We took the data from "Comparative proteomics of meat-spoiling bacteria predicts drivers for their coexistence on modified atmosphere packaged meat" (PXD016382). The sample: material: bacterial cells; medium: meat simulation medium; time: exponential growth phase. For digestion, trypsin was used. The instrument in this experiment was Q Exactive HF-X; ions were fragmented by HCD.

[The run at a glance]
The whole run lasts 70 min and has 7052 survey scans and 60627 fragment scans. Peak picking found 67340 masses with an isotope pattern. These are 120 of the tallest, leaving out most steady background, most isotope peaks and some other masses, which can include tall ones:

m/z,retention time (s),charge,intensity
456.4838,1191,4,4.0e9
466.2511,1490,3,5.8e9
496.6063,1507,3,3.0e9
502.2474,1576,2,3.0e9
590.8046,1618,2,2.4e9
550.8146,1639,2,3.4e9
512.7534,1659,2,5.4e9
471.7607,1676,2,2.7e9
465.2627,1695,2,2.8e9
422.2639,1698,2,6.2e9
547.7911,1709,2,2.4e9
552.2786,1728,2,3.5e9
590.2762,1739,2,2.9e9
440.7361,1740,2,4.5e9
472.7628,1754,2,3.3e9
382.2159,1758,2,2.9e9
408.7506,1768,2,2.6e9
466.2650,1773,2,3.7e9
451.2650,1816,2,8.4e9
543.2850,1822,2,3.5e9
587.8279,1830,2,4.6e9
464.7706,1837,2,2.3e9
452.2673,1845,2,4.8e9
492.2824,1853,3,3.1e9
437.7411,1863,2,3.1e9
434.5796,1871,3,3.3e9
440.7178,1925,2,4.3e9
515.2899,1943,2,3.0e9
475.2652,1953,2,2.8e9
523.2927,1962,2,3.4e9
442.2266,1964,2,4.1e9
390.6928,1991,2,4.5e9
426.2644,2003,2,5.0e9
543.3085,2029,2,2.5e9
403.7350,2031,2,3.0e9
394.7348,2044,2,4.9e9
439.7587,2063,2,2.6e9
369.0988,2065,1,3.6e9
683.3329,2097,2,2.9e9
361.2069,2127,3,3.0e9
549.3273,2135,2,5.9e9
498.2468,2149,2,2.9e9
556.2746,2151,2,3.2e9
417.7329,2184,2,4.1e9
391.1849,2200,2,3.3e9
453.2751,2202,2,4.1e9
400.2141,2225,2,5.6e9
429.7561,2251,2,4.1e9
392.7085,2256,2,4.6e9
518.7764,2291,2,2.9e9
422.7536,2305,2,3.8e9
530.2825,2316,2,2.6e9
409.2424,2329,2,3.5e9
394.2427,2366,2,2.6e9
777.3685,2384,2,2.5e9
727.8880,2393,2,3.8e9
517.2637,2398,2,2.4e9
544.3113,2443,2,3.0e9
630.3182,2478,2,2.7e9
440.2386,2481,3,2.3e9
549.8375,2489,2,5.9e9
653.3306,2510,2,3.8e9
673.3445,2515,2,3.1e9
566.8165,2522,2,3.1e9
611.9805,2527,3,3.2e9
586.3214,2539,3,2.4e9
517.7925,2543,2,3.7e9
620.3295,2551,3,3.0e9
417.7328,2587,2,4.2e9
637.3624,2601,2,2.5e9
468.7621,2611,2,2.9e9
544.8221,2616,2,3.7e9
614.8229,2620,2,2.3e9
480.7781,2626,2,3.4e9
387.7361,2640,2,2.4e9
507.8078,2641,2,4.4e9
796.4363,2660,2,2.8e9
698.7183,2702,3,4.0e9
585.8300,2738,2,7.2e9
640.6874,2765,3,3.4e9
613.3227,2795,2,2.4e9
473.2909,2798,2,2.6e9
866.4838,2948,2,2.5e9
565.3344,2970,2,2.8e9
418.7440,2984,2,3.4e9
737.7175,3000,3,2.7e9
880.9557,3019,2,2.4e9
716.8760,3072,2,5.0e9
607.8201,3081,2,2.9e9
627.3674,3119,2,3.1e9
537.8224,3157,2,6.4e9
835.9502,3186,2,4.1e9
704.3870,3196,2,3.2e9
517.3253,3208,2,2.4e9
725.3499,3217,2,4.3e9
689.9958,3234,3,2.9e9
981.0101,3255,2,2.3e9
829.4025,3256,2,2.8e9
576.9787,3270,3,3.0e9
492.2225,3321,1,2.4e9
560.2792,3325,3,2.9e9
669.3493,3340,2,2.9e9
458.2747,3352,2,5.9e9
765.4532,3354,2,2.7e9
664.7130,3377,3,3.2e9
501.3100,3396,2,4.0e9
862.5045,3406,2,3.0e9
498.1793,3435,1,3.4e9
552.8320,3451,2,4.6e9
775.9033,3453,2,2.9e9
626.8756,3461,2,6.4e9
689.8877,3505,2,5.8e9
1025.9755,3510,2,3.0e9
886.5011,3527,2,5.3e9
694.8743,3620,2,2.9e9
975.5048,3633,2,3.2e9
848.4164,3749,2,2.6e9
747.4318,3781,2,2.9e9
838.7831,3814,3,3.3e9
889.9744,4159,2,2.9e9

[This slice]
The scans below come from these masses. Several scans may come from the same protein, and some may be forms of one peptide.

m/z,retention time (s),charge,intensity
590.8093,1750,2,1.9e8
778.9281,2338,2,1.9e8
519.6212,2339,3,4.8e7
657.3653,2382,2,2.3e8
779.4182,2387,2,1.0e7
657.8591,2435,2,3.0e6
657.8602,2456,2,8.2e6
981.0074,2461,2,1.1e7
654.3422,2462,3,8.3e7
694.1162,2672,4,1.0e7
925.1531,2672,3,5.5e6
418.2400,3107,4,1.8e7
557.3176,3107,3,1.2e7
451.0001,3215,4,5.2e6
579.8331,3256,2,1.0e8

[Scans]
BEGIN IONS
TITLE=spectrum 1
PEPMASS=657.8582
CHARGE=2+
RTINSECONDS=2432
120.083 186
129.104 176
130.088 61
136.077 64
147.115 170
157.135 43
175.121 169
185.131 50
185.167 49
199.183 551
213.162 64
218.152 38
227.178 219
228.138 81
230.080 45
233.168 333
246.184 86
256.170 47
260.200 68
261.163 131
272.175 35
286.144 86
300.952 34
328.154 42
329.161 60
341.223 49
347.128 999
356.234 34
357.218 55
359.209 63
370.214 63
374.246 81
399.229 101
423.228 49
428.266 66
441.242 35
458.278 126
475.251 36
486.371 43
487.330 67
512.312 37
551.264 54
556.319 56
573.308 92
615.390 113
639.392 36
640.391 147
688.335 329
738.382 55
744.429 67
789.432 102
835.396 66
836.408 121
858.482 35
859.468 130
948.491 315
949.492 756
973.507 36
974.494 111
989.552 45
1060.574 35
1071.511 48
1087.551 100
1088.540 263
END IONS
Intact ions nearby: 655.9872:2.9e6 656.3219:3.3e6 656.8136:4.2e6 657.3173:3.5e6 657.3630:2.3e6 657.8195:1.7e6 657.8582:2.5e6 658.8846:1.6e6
Possible sequences:
- LLNDN[Deamidated]EQLQVK - confident, 98%
Labelled peaks:
ion	m/z
y1-H2O	129.104
y1-NH3	130.088
y1	147.115
a2	199.183
b2	227.178
y2	246.184
b3	341.223
y3-H2O	356.234
y3-NH3	357.218
internal QLQ	370.214
y3	374.246
y4	487.330
y5	615.390
y6	744.429
y7	859.468
y8	974.494
y9-NH3	1071.511
y9	1088.540

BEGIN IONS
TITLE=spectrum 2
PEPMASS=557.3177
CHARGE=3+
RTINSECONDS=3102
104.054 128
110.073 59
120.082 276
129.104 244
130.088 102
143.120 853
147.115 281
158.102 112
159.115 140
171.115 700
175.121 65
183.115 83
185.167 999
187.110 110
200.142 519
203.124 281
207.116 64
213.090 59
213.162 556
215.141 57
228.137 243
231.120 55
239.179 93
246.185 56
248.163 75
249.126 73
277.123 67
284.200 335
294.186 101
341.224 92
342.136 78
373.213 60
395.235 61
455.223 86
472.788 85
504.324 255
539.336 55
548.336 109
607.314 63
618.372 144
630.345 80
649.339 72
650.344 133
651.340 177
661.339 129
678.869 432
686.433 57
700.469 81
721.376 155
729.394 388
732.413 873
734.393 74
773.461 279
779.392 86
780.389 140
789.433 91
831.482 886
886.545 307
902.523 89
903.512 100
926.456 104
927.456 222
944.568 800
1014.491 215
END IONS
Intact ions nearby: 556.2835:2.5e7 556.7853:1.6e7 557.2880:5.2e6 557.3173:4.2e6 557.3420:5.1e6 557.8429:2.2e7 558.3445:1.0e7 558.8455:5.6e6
Possible sequences:
- VLTPDEILKHEFTK - confident, 99%
Labelled peaks:
ion	m/z
immonium H	110.073
immonium F	120.082
y1-H2O	129.104
y1-NH3	130.088
y1	147.115
a2	185.167
b2	213.162
y2	248.163
internal PDE	342.136
y3	395.235
internal PDEI	455.223
y10^2+	630.345
y5	661.339
y11^2+	678.869
y12^2+	729.394
y6	789.433
y7	902.523

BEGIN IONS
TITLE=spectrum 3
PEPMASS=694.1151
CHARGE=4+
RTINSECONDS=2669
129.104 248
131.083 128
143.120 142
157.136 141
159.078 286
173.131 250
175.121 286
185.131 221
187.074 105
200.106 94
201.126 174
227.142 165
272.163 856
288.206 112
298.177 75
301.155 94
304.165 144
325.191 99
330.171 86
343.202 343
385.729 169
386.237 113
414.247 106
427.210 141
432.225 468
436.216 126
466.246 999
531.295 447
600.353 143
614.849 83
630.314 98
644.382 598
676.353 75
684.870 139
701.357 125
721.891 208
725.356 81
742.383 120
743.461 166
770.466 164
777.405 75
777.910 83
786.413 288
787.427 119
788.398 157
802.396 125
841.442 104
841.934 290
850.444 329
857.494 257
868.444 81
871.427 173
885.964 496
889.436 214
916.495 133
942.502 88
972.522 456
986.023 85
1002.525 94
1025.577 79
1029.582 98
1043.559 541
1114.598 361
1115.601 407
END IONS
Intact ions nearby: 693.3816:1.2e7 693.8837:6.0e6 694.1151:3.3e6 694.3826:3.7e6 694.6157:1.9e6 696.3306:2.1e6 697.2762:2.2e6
Possible sequences:
- TKAEAEATSLAQENEGLIKEQNELR selected as M+1 - confident, 99%
Labelled peaks:
ion	m/z
y1	175.121
internal SLA	272.163
y2	288.206
b9-H2O^2+	436.216
y4	531.295
y10^2+	600.353
b6	630.314
b7	701.357
y12^2+	721.891
y13-H2O^2+	777.405
y13-H2O^2+ 13C	777.910
y13^2+	786.413
y6	788.398
b8	802.396
y14-H2O^2+	841.442
y14-NH3^2+	841.934
y14^2+	850.444
b9-H2O	871.427
y15^2+	885.964
b9	889.436
y7	916.495
y16^2+	942.502
y17^2+	986.023
b10	1002.525
y8	1029.582

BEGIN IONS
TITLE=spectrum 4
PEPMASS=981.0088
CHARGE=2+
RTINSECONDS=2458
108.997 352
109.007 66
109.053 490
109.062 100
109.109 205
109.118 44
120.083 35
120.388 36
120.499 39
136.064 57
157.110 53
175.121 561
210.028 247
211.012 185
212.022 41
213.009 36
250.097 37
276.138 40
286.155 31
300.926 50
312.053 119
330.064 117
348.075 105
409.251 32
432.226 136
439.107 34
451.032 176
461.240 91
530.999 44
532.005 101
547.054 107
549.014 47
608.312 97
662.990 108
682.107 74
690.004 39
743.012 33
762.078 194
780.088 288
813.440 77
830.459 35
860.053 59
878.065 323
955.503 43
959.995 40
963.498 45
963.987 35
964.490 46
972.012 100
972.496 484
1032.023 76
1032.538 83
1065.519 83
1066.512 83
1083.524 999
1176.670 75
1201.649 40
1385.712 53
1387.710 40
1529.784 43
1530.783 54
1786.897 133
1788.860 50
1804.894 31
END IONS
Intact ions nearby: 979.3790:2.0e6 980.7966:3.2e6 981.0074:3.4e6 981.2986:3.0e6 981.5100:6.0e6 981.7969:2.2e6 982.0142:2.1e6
Possible sequences:
- REQVNQSIFVAQEAADR - fairly confident, 90%
Labelled peaks:
ion	m/z
immonium F	120.083
y1-H2O	157.110
y1	175.121
b2	286.155
y4	432.226
b8	955.503
parent-H2O^2+	972.012
parent-NH3^2+	972.496
b10	1201.649
b13	1529.784
y14-NH3	1530.783
b16	1786.897
y16	1804.894

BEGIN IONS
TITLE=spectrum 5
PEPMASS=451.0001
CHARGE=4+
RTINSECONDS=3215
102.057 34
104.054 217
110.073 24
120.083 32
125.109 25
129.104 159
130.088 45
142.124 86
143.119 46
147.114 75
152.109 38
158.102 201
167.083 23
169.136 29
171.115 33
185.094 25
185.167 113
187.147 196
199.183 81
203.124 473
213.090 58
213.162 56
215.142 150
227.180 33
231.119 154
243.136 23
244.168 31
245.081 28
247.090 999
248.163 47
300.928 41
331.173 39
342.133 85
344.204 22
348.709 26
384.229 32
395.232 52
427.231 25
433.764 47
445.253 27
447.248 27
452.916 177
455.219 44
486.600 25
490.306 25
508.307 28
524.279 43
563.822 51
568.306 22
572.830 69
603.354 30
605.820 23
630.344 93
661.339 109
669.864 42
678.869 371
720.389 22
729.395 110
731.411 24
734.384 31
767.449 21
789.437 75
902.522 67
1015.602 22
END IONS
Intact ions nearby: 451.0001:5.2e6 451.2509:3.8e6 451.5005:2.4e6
Compared with scan 2, this peptide measures about 131.04 Da heavier. Shared peaks include that scan's y2, y3, y5, y6, y7, y10^2+, y11^2+ and y12^2+. Shifted by that mass: scan 2's b2 to 344.204 (b3 here).
Possible sequences:
- MVLTPDEILKHEFTK - confident, 99%
Labelled peaks:
ion	m/z
immonium E	102.057
immonium M	104.054
immonium H	110.073
immonium F	120.083
y1-H2O	129.104
y1-NH3	130.088
y1	147.114
internal PD-CO	185.094
internal VL-CO	185.167
internal LT-CO	187.147
internal IL-CO	199.183
a2	203.124
internal PD	213.090
internal VL	213.162
internal LT	215.142
internal IL	227.180
b2	231.119
internal EI	243.136
internal DE	245.081
y2	248.163
y5^2+	331.173
internal PDE	342.133
b3	344.204
y3	395.232
b4	445.253
y11^3+	452.916
internal PDEI	455.219
y12^3+	486.600
y8^2+	508.307
y4	524.279
y9-H2O^2+	563.822
internal PDEIL	568.306
y9^2+	572.830
y10^2+	630.344
y5	661.339
y11-H2O^2+	669.864
y11^2+	678.869
y12-H2O^2+	720.389
y12^2+	729.395
y6	789.437
y7	902.522
y8	1015.602

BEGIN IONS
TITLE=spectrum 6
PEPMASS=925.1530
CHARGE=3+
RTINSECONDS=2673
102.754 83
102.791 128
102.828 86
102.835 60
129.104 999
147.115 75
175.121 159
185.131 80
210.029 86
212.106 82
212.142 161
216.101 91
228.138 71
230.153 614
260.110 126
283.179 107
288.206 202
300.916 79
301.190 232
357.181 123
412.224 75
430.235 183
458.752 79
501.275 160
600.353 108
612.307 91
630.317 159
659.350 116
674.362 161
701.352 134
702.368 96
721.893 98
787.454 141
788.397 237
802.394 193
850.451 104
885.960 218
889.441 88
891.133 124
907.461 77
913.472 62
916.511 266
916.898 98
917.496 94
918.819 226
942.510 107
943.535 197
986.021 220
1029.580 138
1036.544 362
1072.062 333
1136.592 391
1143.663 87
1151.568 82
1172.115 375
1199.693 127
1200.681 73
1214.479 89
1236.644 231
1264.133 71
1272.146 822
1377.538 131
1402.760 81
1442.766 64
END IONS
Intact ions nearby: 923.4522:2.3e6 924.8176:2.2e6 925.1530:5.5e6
Possible sequences:
- TKAEAEATSLAQENEGLIKEQNELR selected as M+1 - confident, 99%
Labelled peaks:
ion	m/z
y1	175.121
internal LA	185.131
b2-H2O	212.142
b2	230.153
b3-H2O	283.179
y2	288.206
b3	301.190
internal NEL	357.181
b4-H2O	412.224
b4	430.235
y7^2+	458.752
b5	501.275
y10^2+	600.353
b6-H2O	612.307
b6	630.317
y5	659.350
b7	701.352
y12^2+	721.893
y6	788.397
b8	802.394
y14^2+	850.451
y15^2+	885.960
b9	889.441
y24^3+	891.133
parent-H2O^3+	918.819
y16^2+	942.510
y17^2+	986.021
y8	1029.580
y18^2+	1036.544
y19^2+	1072.062
y20^2+	1136.592
y21^2+	1172.115
y10	1199.693
y22^2+	1236.644
y23^2+	1272.146
y12	1442.766

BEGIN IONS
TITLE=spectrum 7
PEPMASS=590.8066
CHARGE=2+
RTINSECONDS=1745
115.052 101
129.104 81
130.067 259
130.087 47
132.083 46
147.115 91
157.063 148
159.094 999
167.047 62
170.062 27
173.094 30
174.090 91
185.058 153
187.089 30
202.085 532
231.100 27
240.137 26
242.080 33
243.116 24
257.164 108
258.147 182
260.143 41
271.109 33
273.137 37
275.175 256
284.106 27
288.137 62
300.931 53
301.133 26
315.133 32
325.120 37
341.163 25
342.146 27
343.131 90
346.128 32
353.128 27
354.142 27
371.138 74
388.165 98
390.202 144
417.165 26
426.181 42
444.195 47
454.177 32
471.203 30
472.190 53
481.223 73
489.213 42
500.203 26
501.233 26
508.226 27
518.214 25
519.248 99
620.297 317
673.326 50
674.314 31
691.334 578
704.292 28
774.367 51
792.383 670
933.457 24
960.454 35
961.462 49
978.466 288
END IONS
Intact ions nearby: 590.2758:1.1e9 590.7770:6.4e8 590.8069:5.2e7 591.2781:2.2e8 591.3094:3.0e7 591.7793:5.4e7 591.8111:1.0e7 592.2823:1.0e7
Possible sequences:
- [Gln->pyro-Glu]-QLTHAQEAATK - tentative, 45%
Labelled peaks:
ion	m/z
y1-NH3	130.087
y1	147.115
y5^2+	260.143
b9	933.457

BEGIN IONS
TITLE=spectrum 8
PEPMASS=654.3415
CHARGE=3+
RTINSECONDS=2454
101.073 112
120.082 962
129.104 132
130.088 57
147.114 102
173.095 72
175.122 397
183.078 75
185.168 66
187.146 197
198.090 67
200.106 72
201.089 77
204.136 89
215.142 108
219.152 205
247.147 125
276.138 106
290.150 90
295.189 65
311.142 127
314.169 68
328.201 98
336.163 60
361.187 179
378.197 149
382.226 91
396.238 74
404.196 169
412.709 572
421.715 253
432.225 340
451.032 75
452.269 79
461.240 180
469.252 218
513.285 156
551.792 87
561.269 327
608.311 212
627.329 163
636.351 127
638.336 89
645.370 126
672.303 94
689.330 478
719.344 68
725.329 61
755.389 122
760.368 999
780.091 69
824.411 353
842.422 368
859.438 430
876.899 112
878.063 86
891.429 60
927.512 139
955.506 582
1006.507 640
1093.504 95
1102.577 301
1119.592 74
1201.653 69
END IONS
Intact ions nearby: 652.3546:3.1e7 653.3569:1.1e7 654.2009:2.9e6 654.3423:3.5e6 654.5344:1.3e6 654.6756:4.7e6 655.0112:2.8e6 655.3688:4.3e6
The same neutral mass as scan 4, at another charge and at about the same time. Shared peaks include scan 4's b8, b10, y1 and y4.
Possible sequences:
- REQVNQSIFVAQEAADR - confident, 99%
Labelled peaks:
ion	m/z
immonium Q	101.073
immonium F	120.082
internal EA-CO	173.095
y1	175.122
internal EA-H2O	183.078
internal AQ	200.106
internal EA	201.089
internal FV-CO	219.152
internal FV	247.147
y2	290.150
b5^2+	314.169
y6-H2O^2+	336.163
y3	361.187
b6^2+	378.197
b7-H2O^2+	412.709
b7^2+	421.715
y4	432.225
b8-H2O^2+	469.252
b4	513.285
b9^2+	551.792
y5	561.269
b5	627.329
y6-NH3	672.303
y6	689.330
b6	755.389
y7	760.368
b7-H2O	824.411
b7	842.422
y8	859.438
a8	927.512
b8	955.506
y9	1006.507
b9	1102.577
y10	1119.592
b10	1201.653

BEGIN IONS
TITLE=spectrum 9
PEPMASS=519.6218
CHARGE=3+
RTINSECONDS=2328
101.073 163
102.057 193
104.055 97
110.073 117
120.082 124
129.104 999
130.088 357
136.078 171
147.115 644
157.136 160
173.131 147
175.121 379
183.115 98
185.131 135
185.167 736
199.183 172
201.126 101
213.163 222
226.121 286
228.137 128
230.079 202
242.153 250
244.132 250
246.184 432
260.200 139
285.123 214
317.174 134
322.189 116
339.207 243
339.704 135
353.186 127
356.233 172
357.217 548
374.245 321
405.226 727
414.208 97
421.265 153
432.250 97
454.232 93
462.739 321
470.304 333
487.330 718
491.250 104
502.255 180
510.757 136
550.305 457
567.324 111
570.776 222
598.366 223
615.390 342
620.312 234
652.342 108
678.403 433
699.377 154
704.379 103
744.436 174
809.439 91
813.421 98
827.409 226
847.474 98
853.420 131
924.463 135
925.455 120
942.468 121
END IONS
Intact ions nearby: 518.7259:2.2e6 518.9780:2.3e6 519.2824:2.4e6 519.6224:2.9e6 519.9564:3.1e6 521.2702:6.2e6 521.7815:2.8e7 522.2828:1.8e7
Compared with scan 1, this peptide measures about 242.14 Da heavier. Shared peaks include scan 1's y1, y2, y3, y4, y5 and y6.
Possible sequences:
- DKLLNDNEQLQVK - confident, 99%
Labelled peaks:
ion	m/z
immonium Q	101.073
immonium E	102.057
y1-H2O	129.104
y1-NH3	130.088
y1	147.115
b2-H2O	226.121
b2	244.132
y2	246.184
b3-H2O	339.207
y3-H2O	356.233
b3	357.217
y3	374.245
b4	470.304
y4	487.330
b5-NH3	567.324
y5-NH3	598.366
y5	615.390
b6	699.377
y6	744.436
b7	813.421
b8	942.468

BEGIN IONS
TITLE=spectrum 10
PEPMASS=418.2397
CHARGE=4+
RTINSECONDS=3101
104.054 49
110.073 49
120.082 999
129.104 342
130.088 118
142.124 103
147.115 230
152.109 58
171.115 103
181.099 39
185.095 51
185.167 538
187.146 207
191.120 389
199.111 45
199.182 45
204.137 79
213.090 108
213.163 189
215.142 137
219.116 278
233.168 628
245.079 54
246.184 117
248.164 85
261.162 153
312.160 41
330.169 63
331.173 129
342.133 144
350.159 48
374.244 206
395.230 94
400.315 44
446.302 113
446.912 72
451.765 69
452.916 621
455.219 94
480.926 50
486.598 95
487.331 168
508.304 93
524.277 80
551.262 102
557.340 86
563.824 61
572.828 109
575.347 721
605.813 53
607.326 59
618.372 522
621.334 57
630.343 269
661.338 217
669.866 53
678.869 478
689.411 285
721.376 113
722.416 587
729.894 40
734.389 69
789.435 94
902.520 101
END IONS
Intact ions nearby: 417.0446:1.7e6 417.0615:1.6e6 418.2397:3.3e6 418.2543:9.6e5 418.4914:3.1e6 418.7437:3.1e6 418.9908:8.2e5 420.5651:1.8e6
The same neutral mass as scan 2, in a different charge state and at about the same time. Recurring here: scan 2's y1, y2, y3, y5, y6, y7, y10^2+ and y11^2+.
Possible sequences:
- VLTPDEILKHEFTK - confident, 99%
Labelled peaks:
ion	m/z
immonium H	110.073
immonium F	120.082
y1-H2O	129.104
y1-NH3	130.088
y1	147.115
internal TP-CO	171.115
internal TP-H2O	181.099
internal PD-CO	185.095
a2	185.167
internal LT-CO	187.146
internal TP	199.111
internal PD	213.090
b2	213.163
internal LT	215.142
internal DE	245.079
y2	248.164
y5^2+	331.173
internal PDE	342.133
y3	395.230
y7^2+	451.765
y11^3+	452.916
internal PDEI	455.219
y12^3+	486.598
y8^2+	508.304
y4	524.277
y9-H2O^2+	563.824
y9^2+	572.828
y10-H2O^2+	621.334
y10^2+	630.343
y5	661.338
y11-H2O^2+	669.866
y11^2+	678.869
y6	789.435
y7	902.520
Probable second peptide in the scan: FAMIGLGK (2+), giving y2 204.137, b2 219.116, b3 350.159, y4 374.244, y5 487.331, y6 618.372, y7 689.411

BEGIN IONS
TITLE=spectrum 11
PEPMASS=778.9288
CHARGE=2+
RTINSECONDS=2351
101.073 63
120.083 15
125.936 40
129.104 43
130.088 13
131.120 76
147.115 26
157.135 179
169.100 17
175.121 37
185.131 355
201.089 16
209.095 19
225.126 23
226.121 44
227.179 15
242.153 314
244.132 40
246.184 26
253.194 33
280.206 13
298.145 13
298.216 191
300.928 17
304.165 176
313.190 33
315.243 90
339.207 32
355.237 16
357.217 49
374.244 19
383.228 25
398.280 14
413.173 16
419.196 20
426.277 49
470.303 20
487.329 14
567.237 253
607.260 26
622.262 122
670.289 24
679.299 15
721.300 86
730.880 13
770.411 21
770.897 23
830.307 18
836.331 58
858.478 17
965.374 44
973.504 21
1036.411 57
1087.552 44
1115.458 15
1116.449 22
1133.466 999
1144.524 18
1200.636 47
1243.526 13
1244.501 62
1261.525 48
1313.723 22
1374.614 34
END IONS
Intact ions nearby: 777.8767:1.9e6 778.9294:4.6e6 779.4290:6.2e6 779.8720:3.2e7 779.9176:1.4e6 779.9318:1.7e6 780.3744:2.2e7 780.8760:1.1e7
Same neutral mass as scan 9, at another charge and at about the same time. The peaks in common include that scan's b2, b3, b4, y1, y2, y3 and y4.
Possible sequences:
- DKLLNDNEQLQVK - fairly confident, 90%
Labelled peaks:
ion	m/z
immonium Q	101.073
y1-H2O	129.104
y1-NH3	130.088
y1	147.115
b2-H2O	226.121
b2	244.132
y2	246.184
b3-H2O	339.207
b3	357.217
y3	374.244
b4	470.303
y4	487.329
parent-NH3^2+	770.411
y7	858.478
y8	973.504
y9	1087.552
y10	1200.636
y11	1313.723

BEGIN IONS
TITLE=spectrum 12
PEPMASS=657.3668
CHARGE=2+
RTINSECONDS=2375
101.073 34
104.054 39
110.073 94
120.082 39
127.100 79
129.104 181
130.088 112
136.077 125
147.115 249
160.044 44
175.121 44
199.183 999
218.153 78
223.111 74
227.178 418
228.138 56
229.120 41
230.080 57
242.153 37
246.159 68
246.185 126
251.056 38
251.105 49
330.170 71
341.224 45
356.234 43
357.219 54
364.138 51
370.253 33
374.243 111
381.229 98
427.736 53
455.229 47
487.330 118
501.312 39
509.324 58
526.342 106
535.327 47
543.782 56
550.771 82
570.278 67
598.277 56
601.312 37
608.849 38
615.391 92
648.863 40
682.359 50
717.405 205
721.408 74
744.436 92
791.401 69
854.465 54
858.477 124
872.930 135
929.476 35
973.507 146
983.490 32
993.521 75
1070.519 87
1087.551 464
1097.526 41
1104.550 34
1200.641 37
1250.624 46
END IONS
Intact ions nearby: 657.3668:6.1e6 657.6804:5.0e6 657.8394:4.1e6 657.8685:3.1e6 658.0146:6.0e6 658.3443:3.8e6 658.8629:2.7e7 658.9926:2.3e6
Compared with scan 1, the neutral mass is about 0.98 Da lighter. Recurring here: scan 1's b2, b3, y1, y2, y3, y4, y5 and y6. Moved by the same mass: that scan's y7 to 858.477, y8 to 973.507, y9 to 1087.551.
Possible sequences:
- LLNDNEQLQVK - confident, 99%
Labelled peaks:
ion	m/z
immonium Q	101.073
y1-H2O	129.104
y1-NH3	130.088
y1	147.115
a2	199.183
b2	227.178
internal LN	228.138
internal ND	230.080
internal QL	242.153
y2	246.185
b3	341.224
y3-H2O	356.234
y3-NH3	357.219
y3	374.243
y4	487.330
y5	615.391
y6	744.436
y7	858.477
y8	973.507
y9-NH3	1070.519
y9	1087.551
y10	1200.641
Probable second peptide in the scan: LDTMHPSMLAAK (2+), giving y2 218.153, b2 229.120, b3 330.170, b5 598.277, y7 717.405, y8 854.465, b10 1097.526

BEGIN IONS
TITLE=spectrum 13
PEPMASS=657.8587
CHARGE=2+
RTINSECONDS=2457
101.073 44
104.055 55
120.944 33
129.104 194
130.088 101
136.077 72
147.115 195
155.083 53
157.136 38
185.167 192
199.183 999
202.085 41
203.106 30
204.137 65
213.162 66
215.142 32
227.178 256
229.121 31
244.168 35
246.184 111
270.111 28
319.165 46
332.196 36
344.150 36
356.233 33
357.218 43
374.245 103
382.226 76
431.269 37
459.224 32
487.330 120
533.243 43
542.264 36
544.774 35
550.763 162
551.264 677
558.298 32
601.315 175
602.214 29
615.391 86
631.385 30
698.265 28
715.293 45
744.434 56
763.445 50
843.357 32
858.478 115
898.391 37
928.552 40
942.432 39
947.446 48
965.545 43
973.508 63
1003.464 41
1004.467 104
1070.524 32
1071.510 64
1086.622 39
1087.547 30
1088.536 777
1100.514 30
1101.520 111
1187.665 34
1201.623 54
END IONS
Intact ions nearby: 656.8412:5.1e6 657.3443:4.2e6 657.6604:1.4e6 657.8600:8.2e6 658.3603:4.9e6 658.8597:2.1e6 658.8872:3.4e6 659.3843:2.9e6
Same precursor as scan 1 and at about the same time. A modification may sit on another residue here, which would move the fragments between the two sites. Shared peaks include scan 1's b2, y1, y2, y3, y4, y5, y6 and y9.
Possible sequences:
- LLN[Deamidated]DNEQLQVK - confident, 99%
Labelled peaks:
ion	m/z
immonium Q	101.073
y1-H2O	129.104
y1-NH3	130.088
y1	147.115
a2	199.183
b2	227.178
internal LN[Deamidated]	229.121
y2	246.184
internal LN[Deamidated]D	344.150
y3-H2O	356.233
y3-NH3	357.218
y3	374.245
y4	487.330
y9^2+	544.774
y10^2+	601.315
y5	615.391
y6	744.434
y7	858.478
y8	973.508
y9-H2O	1070.524
y9-NH3	1071.510
y9	1088.536
y10	1201.623

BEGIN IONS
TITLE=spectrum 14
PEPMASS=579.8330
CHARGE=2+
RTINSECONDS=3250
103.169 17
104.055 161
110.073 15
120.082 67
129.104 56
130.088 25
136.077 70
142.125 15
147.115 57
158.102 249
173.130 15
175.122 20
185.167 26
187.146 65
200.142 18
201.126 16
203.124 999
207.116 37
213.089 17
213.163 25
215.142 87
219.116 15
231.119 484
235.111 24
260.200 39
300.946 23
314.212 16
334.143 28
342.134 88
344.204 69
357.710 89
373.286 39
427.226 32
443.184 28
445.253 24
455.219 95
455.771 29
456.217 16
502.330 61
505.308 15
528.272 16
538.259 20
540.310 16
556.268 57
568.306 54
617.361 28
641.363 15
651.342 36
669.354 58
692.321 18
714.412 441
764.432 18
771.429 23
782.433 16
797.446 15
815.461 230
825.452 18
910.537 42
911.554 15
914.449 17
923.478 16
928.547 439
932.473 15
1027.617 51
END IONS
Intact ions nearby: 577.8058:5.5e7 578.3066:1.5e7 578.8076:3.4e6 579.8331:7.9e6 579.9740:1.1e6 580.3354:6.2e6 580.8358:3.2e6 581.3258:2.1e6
Against scan 5, the neutral mass is about 642.32 Da lighter. The peaks in common include that scan's b2, b3, b4 and y1. Shifted by that mass, divided by the ion's charge: that scan's y7 to 260.200 (y2 here), y8 to 373.286 (y3 here), y11^2+ to 357.710 (y6^2+ here).
Possible sequences:
- MVLTPDEILK - confident, 99%
Labelled peaks:
ion	m/z
immonium M	104.055
y1-H2O	129.104
y1-NH3	130.088
y1	147.115
internal VL-CO	185.167
internal LT-CO	187.146
a2	203.124
internal PD	213.089
internal VL	213.163
internal LT	215.142
b2	231.119
y2	260.200
internal VLT	314.212
internal PDE	342.134
b3	344.204
y6^2+	357.710
y3	373.286
internal LTPD	427.226
internal TPDE	443.184
b4	445.253
internal PDEI	455.219
y8-H2O^2+	455.771
y4	502.330
y9-H2O^2+	505.308
internal PDEIL	568.306
y5	617.361
y6	714.412
y7-H2O	797.446
y7	815.461
y8-H2O	910.537
y8	928.547
y9	1027.617

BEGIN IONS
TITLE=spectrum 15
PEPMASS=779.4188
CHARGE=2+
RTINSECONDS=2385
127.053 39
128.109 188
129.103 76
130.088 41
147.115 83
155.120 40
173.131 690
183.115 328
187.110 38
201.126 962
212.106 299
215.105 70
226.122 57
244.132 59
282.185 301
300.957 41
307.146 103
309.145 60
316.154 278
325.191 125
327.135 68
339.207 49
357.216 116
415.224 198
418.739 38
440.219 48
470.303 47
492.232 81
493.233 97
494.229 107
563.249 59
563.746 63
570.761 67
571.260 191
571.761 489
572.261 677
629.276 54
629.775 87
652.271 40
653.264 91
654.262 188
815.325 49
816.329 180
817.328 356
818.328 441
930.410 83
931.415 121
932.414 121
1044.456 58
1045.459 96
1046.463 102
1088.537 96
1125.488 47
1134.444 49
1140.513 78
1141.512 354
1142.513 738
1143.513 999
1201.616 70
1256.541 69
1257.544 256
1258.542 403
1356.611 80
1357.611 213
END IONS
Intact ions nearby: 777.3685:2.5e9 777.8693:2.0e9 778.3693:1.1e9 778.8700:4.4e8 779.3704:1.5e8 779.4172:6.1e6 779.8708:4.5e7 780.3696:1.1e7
Possible sequences:
- DKLLNDN[Deamidated]EQLQVK - doubtful, 20%
- DKLLN[Deamidated]DNEQLQVK - doubtful, 20%
Labelled peaks for the first candidate:
ion	m/z
y1-H2O	129.103
y1-NH3	130.088
y1	147.115
b2-H2O	226.122
b2	244.132
b3-H2O	339.207
b3	357.216
b4	470.303
y9	1088.537
y10	1201.616

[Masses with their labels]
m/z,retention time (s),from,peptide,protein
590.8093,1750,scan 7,[Gln->pyro-Glu]-QLTHAQEAATK (only a guess),"Cell division initiation protein DivIVA (A0A9Q3XTJ8), if the peptide is right"
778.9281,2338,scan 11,DKLLNDNEQLQVK,a variant or close relative of Cell division initiation protein DivIVA (A0A9Q3XTJ8)
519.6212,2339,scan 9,DKLLNDNEQLQVK,a variant or close relative of Cell division initiation protein DivIVA (A0A9Q3XTJ8)
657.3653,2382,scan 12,LLNDNEQLQVK,a variant or close relative of Cell division initiation protein DivIVA (A0A9Q3XTJ8)
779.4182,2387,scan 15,DKLLNDN[Deamidated]EQLQVK (only a guess),"a variant or close relative of Cell division initiation protein DivIVA (A0A9Q3XTJ8), if the peptide is right"
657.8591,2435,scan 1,LLNDN[Deamidated]EQLQVK,a variant or close relative of Cell division initiation protein DivIVA (A0A9Q3XTJ8)
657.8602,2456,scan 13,LLN[Deamidated]DNEQLQVK,a variant or close relative of Cell division initiation protein DivIVA (A0A9Q3XTJ8)
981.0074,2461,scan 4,REQVNQSIFVAQEAADR,Cell division initiation protein DivIVA (A0A9Q3XTJ8)
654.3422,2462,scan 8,REQVNQSIFVAQEAADR,Cell division initiation protein DivIVA (A0A9Q3XTJ8)
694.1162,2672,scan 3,TKAEAEATSLAQENEGLIKEQNELR selected as M+1,Cell division initiation protein DivIVA (A0A9Q3XTJ8)
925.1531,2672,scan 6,TKAEAEATSLAQENEGLIKEQNELR selected as M+1,Cell division initiation protein DivIVA (A0A9Q3XTJ8)
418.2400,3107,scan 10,VLTPDEILKHEFTK,Cell division initiation protein DivIVA (A0A9Q3XTJ8)
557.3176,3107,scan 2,VLTPDEILKHEFTK,Cell division initiation protein DivIVA (A0A9Q3XTJ8)
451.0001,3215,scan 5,MVLTPDEILKHEFTK,Cell division initiation protein DivIVA (A0A9Q3XTJ8)
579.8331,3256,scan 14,MVLTPDEILK,Cell division initiation protein DivIVA (A0A9Q3XTJ8)

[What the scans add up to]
- Scans 1, 2, 3, 4, 5, 6, 8, 9, 10, 11, 12, 13 and 14: 7 peptides of Cell division initiation protein DivIVA (C122C_1886, A0A9Q3XTJ8) or of its close relatives. Scans 7 and 15 may belong here too.